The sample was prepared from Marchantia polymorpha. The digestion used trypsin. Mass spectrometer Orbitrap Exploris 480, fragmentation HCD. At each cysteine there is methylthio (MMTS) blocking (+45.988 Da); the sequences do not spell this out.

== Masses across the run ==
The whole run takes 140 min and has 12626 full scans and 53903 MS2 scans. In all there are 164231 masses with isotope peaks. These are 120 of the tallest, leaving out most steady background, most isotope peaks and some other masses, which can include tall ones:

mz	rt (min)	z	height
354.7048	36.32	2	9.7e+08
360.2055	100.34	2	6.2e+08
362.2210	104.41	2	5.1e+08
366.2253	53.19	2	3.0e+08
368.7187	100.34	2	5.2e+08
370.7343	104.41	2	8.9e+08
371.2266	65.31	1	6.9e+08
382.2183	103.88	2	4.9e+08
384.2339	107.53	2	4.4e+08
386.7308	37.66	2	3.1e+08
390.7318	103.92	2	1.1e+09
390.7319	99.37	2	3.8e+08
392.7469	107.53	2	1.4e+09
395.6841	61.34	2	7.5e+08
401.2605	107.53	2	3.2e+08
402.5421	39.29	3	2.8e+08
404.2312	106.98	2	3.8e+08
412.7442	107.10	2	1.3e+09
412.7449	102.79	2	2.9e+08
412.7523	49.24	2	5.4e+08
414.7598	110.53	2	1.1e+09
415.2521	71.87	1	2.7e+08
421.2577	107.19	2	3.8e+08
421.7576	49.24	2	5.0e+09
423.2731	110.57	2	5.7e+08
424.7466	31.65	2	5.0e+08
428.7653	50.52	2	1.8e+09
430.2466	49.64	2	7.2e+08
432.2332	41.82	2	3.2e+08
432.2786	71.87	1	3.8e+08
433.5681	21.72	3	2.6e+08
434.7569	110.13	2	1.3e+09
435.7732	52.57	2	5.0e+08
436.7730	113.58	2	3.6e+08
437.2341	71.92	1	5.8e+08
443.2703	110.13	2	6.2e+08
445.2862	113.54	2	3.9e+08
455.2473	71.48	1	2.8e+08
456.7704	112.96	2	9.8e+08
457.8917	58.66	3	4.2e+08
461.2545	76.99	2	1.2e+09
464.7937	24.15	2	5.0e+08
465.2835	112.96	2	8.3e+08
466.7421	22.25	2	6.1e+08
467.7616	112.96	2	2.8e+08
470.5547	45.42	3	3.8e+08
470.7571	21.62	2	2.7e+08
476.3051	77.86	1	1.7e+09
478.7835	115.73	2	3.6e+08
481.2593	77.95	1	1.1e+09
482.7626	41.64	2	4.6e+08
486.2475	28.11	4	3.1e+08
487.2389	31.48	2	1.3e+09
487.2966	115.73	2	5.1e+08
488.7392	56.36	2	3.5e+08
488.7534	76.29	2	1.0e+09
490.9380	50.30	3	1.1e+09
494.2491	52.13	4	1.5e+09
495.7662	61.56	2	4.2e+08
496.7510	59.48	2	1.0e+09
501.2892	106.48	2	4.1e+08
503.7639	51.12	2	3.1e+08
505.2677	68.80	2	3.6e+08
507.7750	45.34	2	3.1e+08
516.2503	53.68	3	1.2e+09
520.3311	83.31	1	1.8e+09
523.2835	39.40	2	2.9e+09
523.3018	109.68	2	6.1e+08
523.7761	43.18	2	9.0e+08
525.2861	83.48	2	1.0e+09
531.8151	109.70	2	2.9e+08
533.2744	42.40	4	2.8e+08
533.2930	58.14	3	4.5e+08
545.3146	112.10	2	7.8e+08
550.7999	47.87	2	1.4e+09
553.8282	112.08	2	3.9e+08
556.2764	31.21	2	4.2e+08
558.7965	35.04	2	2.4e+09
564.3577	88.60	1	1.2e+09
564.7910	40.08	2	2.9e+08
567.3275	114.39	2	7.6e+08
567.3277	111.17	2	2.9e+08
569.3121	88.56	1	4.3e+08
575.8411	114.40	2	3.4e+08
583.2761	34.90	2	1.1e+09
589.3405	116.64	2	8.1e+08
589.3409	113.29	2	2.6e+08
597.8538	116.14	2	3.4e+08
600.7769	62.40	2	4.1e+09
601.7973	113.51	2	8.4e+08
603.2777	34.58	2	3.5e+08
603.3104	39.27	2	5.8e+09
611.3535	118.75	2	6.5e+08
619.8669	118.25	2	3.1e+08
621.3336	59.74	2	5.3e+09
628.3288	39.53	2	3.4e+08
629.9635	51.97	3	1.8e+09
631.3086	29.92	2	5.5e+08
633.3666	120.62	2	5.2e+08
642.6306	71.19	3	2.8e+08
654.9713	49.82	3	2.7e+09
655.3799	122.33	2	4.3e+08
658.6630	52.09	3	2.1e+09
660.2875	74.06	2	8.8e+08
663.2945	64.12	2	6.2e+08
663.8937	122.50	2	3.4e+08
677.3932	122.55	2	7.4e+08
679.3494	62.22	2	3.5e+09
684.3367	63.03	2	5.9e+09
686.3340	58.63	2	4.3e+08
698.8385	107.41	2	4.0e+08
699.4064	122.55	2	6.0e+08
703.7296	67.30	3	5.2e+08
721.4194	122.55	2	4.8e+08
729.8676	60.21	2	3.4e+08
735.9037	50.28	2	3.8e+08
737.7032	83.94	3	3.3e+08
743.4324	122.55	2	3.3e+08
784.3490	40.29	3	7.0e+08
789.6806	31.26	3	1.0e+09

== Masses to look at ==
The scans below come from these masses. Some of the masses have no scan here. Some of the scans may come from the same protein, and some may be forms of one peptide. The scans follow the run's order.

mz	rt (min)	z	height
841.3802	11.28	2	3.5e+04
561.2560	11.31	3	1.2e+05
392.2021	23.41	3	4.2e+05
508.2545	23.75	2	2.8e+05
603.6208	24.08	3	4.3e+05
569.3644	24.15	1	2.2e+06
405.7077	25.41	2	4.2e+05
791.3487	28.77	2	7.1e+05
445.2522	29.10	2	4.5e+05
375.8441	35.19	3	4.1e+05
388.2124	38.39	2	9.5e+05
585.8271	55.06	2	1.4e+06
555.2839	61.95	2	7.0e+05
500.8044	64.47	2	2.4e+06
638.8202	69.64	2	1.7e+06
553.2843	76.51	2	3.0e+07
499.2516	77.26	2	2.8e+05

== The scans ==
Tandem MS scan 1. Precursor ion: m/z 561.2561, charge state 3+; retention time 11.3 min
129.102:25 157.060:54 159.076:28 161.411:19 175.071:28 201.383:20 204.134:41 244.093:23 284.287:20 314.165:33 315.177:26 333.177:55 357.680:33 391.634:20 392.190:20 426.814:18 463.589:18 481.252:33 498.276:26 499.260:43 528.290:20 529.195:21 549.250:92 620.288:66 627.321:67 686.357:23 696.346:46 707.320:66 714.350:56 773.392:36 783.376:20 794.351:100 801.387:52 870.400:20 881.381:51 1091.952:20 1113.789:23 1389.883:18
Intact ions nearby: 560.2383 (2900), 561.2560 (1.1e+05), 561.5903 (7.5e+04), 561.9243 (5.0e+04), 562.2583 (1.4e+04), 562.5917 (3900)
Proposed sequence: ASRPSQSSSSSASEEGK (almost certain, 99%)
From: TPX2 C-terminal domain-containing protein (AXG93_517s1340, A0A176VI50)
Peaks accounted for:
204.13  y2
333.18  y3
549.25  y5
620.29  y6
707.32  y7
794.35  y8
881.38  y9
159.08  b2
315.18  b3
499.26  b5
627.32  b6
314.17  b6^2+
714.35  b7
357.68  b7^2+
801.39  b8
129.10  y1-H2O
481.25  b5-H2O
696.35  b7-H2O
783.38  b8-H2O
392.19  b8-H2O^2+
870.40  b9-H2O
686.36  a7
773.39  a8
157.06  SS-H2O internal
175.07  SS internal

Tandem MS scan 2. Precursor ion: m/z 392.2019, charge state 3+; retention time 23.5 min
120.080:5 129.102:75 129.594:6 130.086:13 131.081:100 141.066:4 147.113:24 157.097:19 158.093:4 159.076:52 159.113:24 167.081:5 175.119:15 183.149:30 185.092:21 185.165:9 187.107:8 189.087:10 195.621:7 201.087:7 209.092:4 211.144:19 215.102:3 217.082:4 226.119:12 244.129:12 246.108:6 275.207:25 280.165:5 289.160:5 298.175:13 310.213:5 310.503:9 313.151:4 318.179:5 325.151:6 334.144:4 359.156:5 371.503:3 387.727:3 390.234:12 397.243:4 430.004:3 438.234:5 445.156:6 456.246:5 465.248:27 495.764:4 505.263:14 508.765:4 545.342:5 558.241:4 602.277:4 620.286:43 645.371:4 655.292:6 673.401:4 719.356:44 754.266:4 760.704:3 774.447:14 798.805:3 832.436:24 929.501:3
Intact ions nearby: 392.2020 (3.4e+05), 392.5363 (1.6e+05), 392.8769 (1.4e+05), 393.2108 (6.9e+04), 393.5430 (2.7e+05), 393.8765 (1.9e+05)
Proposed sequence: SASPLVDDDKK (almost certain, 99%)
From: Histone deacetylase interacting domain-containing protein (Mp_3g02880, A0AAF6AWV3)
Peaks accounted for:
147.11  y1
275.21  y2
390.23  y3
195.62  y3^2+
505.26  y4
620.29  y5
719.36  y6
832.44  y7
929.50  y8
465.25  y8^2+
310.50  y8^3+
508.77  y9^2+
159.08  b2
246.11  b3
456.25  b5
129.10  y1-H2O
130.09  y1-NH3
129.59  y2-NH3^2+
187.11  y3-NH3^2+
244.13  y4-H2O^2+
602.28  y5-H2O
141.07  b2-H2O
325.15  b4-H2O
438.23  b5-H2O
131.08  a2
157.10  SP-CO internal
167.08  SP-H2O internal
183.15  PL-CO internal
185.09  SP internal
211.14  PL internal
215.10  VD internal
280.17  SPL-H2O internal
298.18  SPL internal
310.21  PLV internal
359.16  DDK internal
397.24  SPLV internal
445.16  VDDD internal
655.29  PLVDDD internal

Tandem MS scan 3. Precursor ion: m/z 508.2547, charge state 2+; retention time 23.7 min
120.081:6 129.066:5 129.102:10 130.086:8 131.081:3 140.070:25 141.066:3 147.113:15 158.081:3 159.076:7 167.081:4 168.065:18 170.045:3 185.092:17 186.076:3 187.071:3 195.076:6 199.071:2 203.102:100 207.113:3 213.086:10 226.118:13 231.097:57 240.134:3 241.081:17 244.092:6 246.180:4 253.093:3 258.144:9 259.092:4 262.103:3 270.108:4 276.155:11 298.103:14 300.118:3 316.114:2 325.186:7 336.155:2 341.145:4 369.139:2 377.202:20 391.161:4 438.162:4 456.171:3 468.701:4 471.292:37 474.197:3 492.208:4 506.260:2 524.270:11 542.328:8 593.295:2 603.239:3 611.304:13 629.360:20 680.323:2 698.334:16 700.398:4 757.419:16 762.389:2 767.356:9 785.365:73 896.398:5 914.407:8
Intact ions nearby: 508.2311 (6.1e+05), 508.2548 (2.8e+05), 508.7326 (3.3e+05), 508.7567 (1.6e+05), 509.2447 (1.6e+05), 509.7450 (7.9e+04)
Proposed sequence: EEGASAPQVK (almost certain, 99%)
From: Histone deacetylase interacting domain-containing protein (Mp_3g02880, A0AAF6AWV3)
Peaks accounted for:
147.11  y1
246.18  y2
471.29  y4
542.33  y5
629.36  y6
700.40  y7
757.42  y8
259.09  b2
316.11  b3
129.10  y1-H2O
130.09  y1-NH3
241.08  b2-H2O
298.10  b3-H2O
369.14  b4-H2O
456.17  b5-H2O
231.10  a2
325.19  PQV internal
Likely co-fragmented peptide: TESSSFTEK/2 at m/z 508.23, with y2 276.16, y3 377.20, y4 524.27, y5 611.30, y6 698.33, y7 785.37, y8 914.41

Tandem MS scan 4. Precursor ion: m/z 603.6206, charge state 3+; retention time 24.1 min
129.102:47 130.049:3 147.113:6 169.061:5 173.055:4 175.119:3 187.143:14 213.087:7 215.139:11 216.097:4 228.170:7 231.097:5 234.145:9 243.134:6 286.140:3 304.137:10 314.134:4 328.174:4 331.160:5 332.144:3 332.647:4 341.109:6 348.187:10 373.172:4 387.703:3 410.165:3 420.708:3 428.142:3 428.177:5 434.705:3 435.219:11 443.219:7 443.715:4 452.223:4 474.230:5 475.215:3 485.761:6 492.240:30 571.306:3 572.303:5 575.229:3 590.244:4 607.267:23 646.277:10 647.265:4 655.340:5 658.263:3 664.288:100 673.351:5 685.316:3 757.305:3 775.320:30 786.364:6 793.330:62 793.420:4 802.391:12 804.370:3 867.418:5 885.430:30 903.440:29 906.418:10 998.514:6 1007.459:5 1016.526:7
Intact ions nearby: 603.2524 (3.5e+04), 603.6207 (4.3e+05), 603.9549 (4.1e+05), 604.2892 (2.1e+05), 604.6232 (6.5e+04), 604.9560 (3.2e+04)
Proposed sequence: VKESQTETIEGN(deam)GSNSK (almost certain, 98%)
From: IAA-alanine resistance protein 1 (Mp_1g09970, A0AAF6ANG9)
Peaks accounted for:
147.11  y1
234.15  y2
348.19  y3
435.22  y4
492.24  y5
607.27  y6
304.14  y6^2+
664.29  y7
332.65  y7^2+
793.33  y8
906.42  y9
1007.46  y10
228.17  b2
572.30  b5
673.35  b6
802.39  b7
903.44  b8
452.22  b8^2+
1016.53  b9
129.10  y1-H2O
331.16  y3-NH3
474.23  y5-H2O
475.22  y5-NH3
590.24  y6-NH3
646.28  y7-H2O
647.27  y7-NH3
775.32  y8-H2O
655.34  b6-H2O
328.17  b6-H2O^2+
885.43  b8-H2O
443.22  b8-H2O^2+
443.72  b8-NH3^2+
998.51  b9-H2O
173.06  GN(deam) internal
187.14  TI-CO internal
213.09  TE-H2O internal
215.14  TI internal
216.10  SQ internal
231.10  TE internal
243.13  IE internal
314.13  TET-H2O internal
332.14  TET internal

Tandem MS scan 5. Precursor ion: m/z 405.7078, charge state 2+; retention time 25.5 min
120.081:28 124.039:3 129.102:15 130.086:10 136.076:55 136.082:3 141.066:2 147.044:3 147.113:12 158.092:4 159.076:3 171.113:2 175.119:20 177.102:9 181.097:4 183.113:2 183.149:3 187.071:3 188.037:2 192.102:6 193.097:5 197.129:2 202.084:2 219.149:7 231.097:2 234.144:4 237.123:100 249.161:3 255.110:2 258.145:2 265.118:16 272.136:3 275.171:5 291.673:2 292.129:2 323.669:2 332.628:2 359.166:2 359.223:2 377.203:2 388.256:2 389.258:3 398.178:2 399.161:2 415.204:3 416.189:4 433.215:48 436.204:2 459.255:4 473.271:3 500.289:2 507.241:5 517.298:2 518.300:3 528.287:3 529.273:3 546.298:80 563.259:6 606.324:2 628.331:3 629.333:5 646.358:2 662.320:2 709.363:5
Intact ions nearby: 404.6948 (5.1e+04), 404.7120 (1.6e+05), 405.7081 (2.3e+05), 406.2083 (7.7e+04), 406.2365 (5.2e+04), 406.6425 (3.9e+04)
Proposed sequence: TYLGSNR (more likely than not, 75%); something unlisted (less likely, 25%)
From: Patatin (Mp_5g21740, A0AAF6BKW0), if the peptide is right
Peaks accounted for:
175.12  y1
433.22  y4
546.30  y5
709.36  y6
265.12  b2
158.09  y1-NH3
272.14  y2-NH3
359.17  y3-NH3
415.20  y4-H2O
416.19  y4-NH3
528.29  y5-H2O
529.27  y5-NH3
237.12  a2
171.11  LG internal
258.15  LGS internal
136.08  Y immonium

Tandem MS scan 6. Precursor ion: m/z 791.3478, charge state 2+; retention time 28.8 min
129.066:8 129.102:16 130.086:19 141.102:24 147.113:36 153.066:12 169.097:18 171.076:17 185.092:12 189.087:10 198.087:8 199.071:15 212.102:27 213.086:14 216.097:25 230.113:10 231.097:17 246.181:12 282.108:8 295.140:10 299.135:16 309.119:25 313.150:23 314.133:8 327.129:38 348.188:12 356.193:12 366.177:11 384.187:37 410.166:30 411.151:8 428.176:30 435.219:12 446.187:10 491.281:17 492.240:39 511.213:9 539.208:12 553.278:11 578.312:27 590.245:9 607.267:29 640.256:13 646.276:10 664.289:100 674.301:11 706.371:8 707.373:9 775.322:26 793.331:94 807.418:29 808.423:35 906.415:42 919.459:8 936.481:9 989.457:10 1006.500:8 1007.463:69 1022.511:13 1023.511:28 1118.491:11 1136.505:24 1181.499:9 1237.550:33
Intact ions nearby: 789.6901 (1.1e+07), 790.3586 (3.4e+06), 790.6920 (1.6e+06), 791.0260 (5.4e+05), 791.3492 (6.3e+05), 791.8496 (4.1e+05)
Compared with scan 4, the neutral mass is about 227.16 Da lighter. Recurring here: that scan's y3, y4, y5, y6, y7, y8, y9 and y10. Moved by the same mass: that scan's b6 to 446.19 (b4 here).
Proposed sequence: ESQTETIEGN(deam)GSNSK (almost certain, 99%)
From: IAA-alanine resistance protein 1 (Mp_1g09970, A0AAF6ANG9)
Peaks accounted for:
147.11  y1
348.19  y3
435.22  y4
492.24  y5
607.27  y6
664.29  y7
793.33  y8
906.42  y9
1007.46  y10
1136.51  y11
1237.55  y12
446.19  b4
129.10  y1-H2O
130.09  y1-NH3
590.25  y6-NH3
646.28  y7-H2O
775.32  y8-H2O
989.46  y10-H2O
1118.49  y11-H2O
674.30  y13-H2O^2+
199.07  b2-H2O
327.13  b3-H2O
428.18  b4-H2O
189.09  a2
198.09  SQ-H2O internal
212.10  QT-H2O internal
213.09  TE-H2O internal
216.10  SQ internal
230.11  QT internal
231.10  TE internal

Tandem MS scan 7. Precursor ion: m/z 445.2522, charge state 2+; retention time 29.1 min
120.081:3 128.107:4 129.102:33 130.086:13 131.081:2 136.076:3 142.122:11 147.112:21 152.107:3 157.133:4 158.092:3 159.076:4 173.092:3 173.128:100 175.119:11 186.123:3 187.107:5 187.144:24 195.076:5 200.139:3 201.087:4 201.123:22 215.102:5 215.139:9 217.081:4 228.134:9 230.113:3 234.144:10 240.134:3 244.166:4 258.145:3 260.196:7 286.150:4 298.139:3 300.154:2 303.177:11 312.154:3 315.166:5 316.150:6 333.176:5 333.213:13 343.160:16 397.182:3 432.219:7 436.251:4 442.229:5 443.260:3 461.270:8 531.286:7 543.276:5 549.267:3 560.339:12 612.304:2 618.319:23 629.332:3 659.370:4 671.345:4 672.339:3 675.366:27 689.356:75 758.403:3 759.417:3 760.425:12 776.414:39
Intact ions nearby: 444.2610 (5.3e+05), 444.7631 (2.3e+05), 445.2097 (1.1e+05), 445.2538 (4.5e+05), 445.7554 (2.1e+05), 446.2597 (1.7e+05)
Proposed sequence: ITDVQVSK (almost certain, 99%)
From: IAA-alanine resistance protein 1 (Mp_1g09970, A0AAF6ANG9)
Peaks accounted for:
147.11  y1
234.14  y2
333.21  y3
461.27  y4
560.34  y5
675.37  y6
776.41  y7
215.14  b2
129.10  y1-H2O
130.09  y1-NH3
443.26  y4-H2O
758.40  y7-H2O
312.15  b3-H2O
187.14  a2
436.25  parent-H2O^2+
298.14  TDV-H2O internal
315.17  QVS internal
316.15  TDV internal
343.16  DVQ internal
442.23  DVQV internal

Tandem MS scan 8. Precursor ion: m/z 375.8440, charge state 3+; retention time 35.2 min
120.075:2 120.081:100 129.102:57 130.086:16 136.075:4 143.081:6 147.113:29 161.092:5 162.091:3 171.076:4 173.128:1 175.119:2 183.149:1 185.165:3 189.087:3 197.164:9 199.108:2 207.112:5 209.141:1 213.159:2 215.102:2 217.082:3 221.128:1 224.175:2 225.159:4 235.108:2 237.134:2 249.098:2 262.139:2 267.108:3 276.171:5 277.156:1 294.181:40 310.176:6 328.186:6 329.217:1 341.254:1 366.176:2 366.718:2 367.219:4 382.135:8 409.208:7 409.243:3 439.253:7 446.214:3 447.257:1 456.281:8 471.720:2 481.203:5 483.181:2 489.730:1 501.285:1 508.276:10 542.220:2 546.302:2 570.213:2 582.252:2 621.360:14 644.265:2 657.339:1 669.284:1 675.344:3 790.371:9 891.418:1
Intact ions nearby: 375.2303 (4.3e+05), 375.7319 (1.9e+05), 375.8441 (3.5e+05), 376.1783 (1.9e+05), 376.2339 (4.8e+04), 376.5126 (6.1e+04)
Proposed sequence: FSTDEHVYK (almost certain, 99%)
From: Histone deacetylase interacting domain-containing protein (Mp_3g02880, A0AAF6AWV3)
Peaks accounted for:
147.11  y1
310.18  y2
409.24  y3
546.30  y4
675.34  y5
790.37  y6
891.42  y7
446.21  y7^2+
489.73  y8^2+
235.11  b2
129.10  y1-H2O
130.09  y1-NH3
657.34  y5-H2O
481.20  b8-H2O^2+
207.11  a2
161.09  ST-CO internal
171.08  ST-H2O internal
189.09  ST internal
209.14  HV-CO internal
217.08  TD internal
237.13  HV internal
249.10  EH-H2O internal
267.11  EH internal
366.18  EHV internal
382.14  DEH internal
483.18  TDEH internal
120.08  F immonium
136.08  Y immonium

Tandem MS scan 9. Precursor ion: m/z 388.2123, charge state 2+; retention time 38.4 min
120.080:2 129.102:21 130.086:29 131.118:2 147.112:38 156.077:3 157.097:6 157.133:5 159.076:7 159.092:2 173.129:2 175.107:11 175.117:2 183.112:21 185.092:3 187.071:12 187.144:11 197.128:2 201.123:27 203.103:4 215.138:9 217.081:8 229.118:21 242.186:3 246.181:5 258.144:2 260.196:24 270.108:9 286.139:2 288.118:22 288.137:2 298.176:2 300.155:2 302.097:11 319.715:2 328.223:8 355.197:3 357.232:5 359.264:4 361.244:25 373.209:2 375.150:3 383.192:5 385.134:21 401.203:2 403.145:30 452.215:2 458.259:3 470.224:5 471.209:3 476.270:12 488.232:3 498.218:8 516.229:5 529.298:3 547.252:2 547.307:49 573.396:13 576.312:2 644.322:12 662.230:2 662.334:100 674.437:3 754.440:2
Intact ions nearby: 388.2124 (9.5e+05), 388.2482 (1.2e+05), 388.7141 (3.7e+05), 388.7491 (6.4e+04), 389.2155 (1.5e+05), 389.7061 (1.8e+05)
Proposed sequence: LDADTLK (almost certain, 99%)
From: Coiled-coil domain-containing protein SCD2 (AXG93_464s1070, A0A176WS73)
Peaks accounted for:
147.11  y1
260.20  y2
361.24  y3
476.27  y4
547.31  y5
662.33  y6
229.12  b2
300.16  b3
516.23  b5
129.10  y1-H2O
130.09  y1-NH3
242.19  y2-H2O
458.26  y4-H2O
529.30  y5-H2O
644.32  y6-H2O
498.22  b5-H2O
201.12  a2
488.23  a5
159.08  DA-CO internal
187.07  DA internal
187.14  TL-CO internal
197.13  TL-H2O internal
215.14  TL internal
217.08  DT internal
270.11  ADT-H2O internal
288.12  ADT internal
302.10  DAD internal
401.20  ADTL internal
403.15  DADT internal

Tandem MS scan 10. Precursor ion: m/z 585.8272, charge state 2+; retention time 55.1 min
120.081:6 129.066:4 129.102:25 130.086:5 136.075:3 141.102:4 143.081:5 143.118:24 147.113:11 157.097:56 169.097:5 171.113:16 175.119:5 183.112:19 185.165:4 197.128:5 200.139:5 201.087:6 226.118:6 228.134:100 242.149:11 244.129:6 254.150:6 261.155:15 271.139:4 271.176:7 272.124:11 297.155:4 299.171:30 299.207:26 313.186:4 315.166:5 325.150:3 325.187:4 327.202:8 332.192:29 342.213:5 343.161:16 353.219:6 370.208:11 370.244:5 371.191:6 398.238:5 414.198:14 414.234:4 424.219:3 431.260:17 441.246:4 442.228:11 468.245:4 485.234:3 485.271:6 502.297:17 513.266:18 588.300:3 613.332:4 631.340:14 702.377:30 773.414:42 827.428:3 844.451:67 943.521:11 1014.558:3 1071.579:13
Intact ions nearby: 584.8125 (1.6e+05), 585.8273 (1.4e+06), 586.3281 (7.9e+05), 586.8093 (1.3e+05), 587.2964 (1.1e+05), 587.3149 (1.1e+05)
Proposed sequence: VGAVAAAEAVANK (almost certain, 99%)
From: WPP domain-containing protein (AXG93_1543s1190, A0A176VYM4)
Peaks accounted for:
147.11  y1
261.16  y2
332.19  y3
431.26  y4
502.30  y5
631.34  y6
702.38  y7
773.41  y8
844.45  y9
943.52  y10
1014.56  y11
1071.58  y12
157.10  b2
228.13  b3
327.20  b4
398.24  b5
130.09  y1-NH3
244.13  y2-NH3
315.17  y3-NH3
414.23  y4-NH3
485.27  y5-NH3
613.33  y6-H2O
827.43  y9-NH3
129.10  a2
200.14  a3
299.21  a4
370.24  a5
129.07  GA internal
143.08  AA internal
143.12  AV-CO internal
171.11  AV internal
201.09  AE internal
242.15  AVA internal
272.12  AAE internal
299.17  GAVA internal
313.19  AVAA internal
343.16  AAAE internal
371.19  AEAV internal

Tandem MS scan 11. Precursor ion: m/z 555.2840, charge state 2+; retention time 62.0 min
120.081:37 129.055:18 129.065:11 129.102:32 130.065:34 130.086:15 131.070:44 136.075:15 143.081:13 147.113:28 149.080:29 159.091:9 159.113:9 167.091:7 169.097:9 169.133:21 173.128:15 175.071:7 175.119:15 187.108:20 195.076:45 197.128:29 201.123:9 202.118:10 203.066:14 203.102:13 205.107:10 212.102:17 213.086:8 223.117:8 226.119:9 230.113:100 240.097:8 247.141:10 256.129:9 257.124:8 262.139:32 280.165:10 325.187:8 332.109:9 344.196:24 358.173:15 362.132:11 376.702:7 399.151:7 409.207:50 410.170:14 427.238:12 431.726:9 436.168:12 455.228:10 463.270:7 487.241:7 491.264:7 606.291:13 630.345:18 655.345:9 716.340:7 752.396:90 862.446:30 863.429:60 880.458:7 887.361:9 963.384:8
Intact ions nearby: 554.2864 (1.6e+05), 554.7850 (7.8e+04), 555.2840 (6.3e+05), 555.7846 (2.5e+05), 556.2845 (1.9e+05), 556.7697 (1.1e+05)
Proposed sequence: TQQPVFFDK (almost certain, 99%)
From: Patatin (Mp_5g21740, A0AAF6BKW0)
Peaks accounted for:
147.11  y1
262.14  y2
409.21  y3
655.35  y5
752.40  y6
376.70  y6^2+
880.46  y7
230.11  b2
358.17  b3
455.23  b4
129.10  y1-H2O
130.09  y1-NH3
862.45  y7-H2O
863.43  y7-NH3
431.73  y7-H2O^2+
212.10  b2-H2O
213.09  b2-NH3
202.12  a2
169.13  PV-CO internal
197.13  PV internal
226.12  QP internal
247.14  VF internal
257.12  QQ internal
325.19  QPV internal
344.20  PVF internal
410.17  FFD internal
491.26  PVFF internal
606.29  PVFFD internal
120.08  F immonium

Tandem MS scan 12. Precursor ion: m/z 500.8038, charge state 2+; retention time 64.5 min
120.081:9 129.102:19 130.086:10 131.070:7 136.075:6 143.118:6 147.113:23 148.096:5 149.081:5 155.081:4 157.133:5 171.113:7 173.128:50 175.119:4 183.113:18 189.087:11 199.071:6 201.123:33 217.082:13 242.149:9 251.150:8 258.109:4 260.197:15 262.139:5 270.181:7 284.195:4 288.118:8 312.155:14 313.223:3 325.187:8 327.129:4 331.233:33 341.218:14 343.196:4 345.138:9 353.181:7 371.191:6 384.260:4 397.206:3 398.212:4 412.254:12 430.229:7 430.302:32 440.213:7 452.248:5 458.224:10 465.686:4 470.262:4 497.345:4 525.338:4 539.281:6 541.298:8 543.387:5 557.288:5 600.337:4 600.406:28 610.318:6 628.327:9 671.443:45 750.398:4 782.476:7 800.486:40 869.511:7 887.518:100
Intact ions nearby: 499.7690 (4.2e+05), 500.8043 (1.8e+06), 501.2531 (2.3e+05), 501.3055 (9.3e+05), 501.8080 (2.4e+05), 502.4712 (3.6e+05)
Proposed sequence: ISEAGIVALK (almost certain, 99%)
From: WPP domain-containing protein (AXG93_1543s1190, A0A176VYM4)
Peaks accounted for:
147.11  y1
260.20  y2
331.23  y3
430.30  y4
543.39  y5
600.41  y6
671.44  y7
800.49  y8
887.52  y9
201.12  b2
458.22  b5
129.10  y1-H2O
130.09  y1-NH3
313.22  y3-H2O
782.48  y8-H2O
869.51  y9-H2O
183.11  b2-H2O
312.16  b3-H2O
440.21  b5-H2O
173.13  a2
430.23  a5
143.12  GI-CO internal
171.11  GI internal
189.09  SE-CO internal
199.07  SE-H2O internal
217.08  SE internal
242.15  AGI internal
258.11  EAG internal
270.18  GIV internal
284.20  IVA internal
288.12  SEA internal
341.22  AGIV internal
345.14  SEAG internal
371.19  EAGI internal

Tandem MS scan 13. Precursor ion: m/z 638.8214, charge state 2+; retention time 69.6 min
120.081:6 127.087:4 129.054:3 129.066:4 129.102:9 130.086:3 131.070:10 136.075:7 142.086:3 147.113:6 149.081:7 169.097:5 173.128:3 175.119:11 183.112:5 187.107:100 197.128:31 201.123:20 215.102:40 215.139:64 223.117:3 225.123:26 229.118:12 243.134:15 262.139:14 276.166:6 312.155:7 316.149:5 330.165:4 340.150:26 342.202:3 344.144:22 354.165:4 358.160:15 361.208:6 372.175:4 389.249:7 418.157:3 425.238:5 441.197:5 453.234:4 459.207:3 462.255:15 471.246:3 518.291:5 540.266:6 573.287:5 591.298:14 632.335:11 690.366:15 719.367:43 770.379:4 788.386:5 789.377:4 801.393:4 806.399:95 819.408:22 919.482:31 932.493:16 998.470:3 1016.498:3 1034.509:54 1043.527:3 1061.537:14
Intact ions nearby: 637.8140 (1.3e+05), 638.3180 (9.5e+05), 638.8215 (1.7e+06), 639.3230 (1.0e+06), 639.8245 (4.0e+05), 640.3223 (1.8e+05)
Proposed sequence: ELDLSSNELTR (almost certain, 99%)
From: WPP domain-containing protein (AXG93_1543s1190, A0A176VYM4)
Peaks accounted for:
175.12  y1
276.17  y2
389.25  y3
518.29  y4
632.34  y5
719.37  y6
806.40  y7
919.48  y8
1034.51  y9
243.13  b2
358.16  b3
471.25  b4
788.39  y7-H2O
789.38  y7-NH3
1016.50  y9-H2O
225.12  b2-H2O
340.15  b3-H2O
453.23  b4-H2O
540.27  b5-H2O
215.14  a2
330.17  a3
173.13  LS-CO internal
183.11  LS-H2O internal
201.12  LS internal
229.12  LD internal
316.15  DLS internal
342.20  LDL internal
418.16  SSNE internal

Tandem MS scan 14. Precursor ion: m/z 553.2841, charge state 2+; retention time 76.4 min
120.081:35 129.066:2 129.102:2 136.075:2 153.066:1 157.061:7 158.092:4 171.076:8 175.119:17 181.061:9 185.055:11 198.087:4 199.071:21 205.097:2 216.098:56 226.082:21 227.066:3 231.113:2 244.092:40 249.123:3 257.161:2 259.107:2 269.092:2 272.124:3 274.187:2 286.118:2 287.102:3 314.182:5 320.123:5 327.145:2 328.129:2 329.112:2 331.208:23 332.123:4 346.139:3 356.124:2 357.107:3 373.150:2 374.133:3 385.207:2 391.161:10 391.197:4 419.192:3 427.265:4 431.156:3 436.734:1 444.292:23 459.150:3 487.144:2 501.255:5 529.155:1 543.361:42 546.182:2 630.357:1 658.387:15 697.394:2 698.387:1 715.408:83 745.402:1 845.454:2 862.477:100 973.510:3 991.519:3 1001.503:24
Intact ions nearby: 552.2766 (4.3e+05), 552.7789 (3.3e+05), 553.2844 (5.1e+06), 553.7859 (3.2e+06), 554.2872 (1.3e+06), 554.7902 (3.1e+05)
Proposed sequence: NEFGDVIGVR (almost certain, 99%)
From: Chlorophyll a-b binding protein, chloroplastic (AXG93_2284s1010, A0A176VRB8)
Peaks accounted for:
175.12  y1
274.19  y2
331.21  y3
444.29  y4
543.36  y5
658.39  y6
715.41  y7
862.48  y8
991.52  y9
244.09  b2
391.16  b3
158.09  y1-NH3
257.16  y2-NH3
314.18  y3-NH3
427.27  y4-NH3
697.39  y7-H2O
698.39  y7-NH3
845.45  y8-NH3
973.51  y9-H2O
226.08  b2-H2O
227.07  b2-NH3
373.15  b3-H2O
374.13  b3-NH3
431.16  b4-NH3
546.18  b5-NH3
216.10  a2
205.10  FG internal
272.12  GDV internal
320.12  FGD internal
385.21  GDVI internal
419.19  FGDV internal
120.08  F immonium

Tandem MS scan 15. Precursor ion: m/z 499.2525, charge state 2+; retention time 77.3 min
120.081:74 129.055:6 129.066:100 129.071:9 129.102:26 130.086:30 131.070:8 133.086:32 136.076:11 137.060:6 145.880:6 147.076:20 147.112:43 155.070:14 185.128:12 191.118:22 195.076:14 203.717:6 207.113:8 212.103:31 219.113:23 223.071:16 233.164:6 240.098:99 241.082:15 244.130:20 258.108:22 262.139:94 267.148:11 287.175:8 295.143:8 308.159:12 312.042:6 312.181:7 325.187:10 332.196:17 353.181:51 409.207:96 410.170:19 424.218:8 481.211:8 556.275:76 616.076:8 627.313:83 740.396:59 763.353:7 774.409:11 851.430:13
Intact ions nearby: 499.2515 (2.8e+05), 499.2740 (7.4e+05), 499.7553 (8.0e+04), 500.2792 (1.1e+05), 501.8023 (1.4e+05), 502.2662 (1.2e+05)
Proposed sequence: EQLAFFDK (almost certain, 99%)
From: Histone deacetylase interacting domain-containing protein (Mp_3g02880, A0AAF6AWV3)
Peaks accounted for:
147.11  y1
262.14  y2
409.21  y3
556.28  y4
627.31  y5
740.40  y6
258.11  b2
129.10  y1-H2O
130.09  y1-NH3
244.13  y2-H2O
851.43  y7-NH3
240.10  b2-H2O
241.08  b2-NH3
353.18  b3-H2O
424.22  b4-H2O
185.13  LA internal
191.12  AF-CO internal
219.11  AF internal
267.15  FF-CO internal
295.14  FF internal
332.20  LAF internal
410.17  FFD internal
481.21  AFFD internal
120.08  F immonium

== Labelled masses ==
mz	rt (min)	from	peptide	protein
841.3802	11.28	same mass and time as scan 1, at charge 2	ASRPSQSSSSSASEEGK	TPX2 C-terminal domain-containing protein (A0A176VI50)
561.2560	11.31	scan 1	ASRPSQSSSSSASEEGK	TPX2 C-terminal domain-containing protein (A0A176VI50)
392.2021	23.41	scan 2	SASPLVDDDKK	Histone deacetylase interacting domain-containing protein (A0AAF6AWV3)
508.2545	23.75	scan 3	EEGASAPQVK	Histone deacetylase interacting domain-containing protein (A0AAF6AWV3)
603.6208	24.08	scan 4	VKESQTETIEGN(deam)GSNSK	IAA-alanine resistance protein 1 (A0AAF6ANG9)
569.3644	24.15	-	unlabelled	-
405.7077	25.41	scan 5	TYLGSNR (uncertain)	Patatin (A0AAF6BKW0), if the peptide is right
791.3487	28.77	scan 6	ESQTETIEGN(deam)GSNSK	IAA-alanine resistance protein 1 (A0AAF6ANG9)
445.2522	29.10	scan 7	ITDVQVSK	IAA-alanine resistance protein 1 (A0AAF6ANG9)
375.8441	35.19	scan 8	FSTDEHVYK	Histone deacetylase interacting domain-containing protein (A0AAF6AWV3)
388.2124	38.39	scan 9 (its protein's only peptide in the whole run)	LDADTLK	Coiled-coil domain-containing protein SCD2 (A0A176WS73) (rests on one peptide)
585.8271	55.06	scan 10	VGAVAAAEAVANK	WPP domain-containing protein (A0A176VYM4)
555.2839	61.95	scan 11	TQQPVFFDK	Patatin (A0AAF6BKW0)
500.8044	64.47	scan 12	ISEAGIVALK	WPP domain-containing protein (A0A176VYM4)
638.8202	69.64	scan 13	ELDLSSNELTR	WPP domain-containing protein (A0A176VYM4)
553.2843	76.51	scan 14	NEFGDVIGVR	Chlorophyll a-b binding protein, chloroplastic (A0A176VRB8)
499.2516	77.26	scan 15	EQLAFFDK	Histone deacetylase interacting domain-containing protein (A0AAF6AWV3)

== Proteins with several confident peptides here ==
- Scans 2, 3, 8 and 15: 4 peptides of Histone deacetylase interacting domain-containing protein (Mp_3g02880, A0AAF6AWV3). These scans cover residues 6-15, 149-157, 343-353 and 363-370 of its 1408 residues.
- Scans 4, 6 and 7: 3 peptides of IAA-alanine resistance protein 1 (Mp_1g09970, A0AAF6ANG9). These scans cover residues 289-305 and 328-335 of its 503 residues.
- Scans 10, 12 and 13: 3 peptides of WPP domain-containing protein (AXG93_1543s1190, A0A176VYM4). These scans cover residues 436-459 and 472-481 of its 531 residues.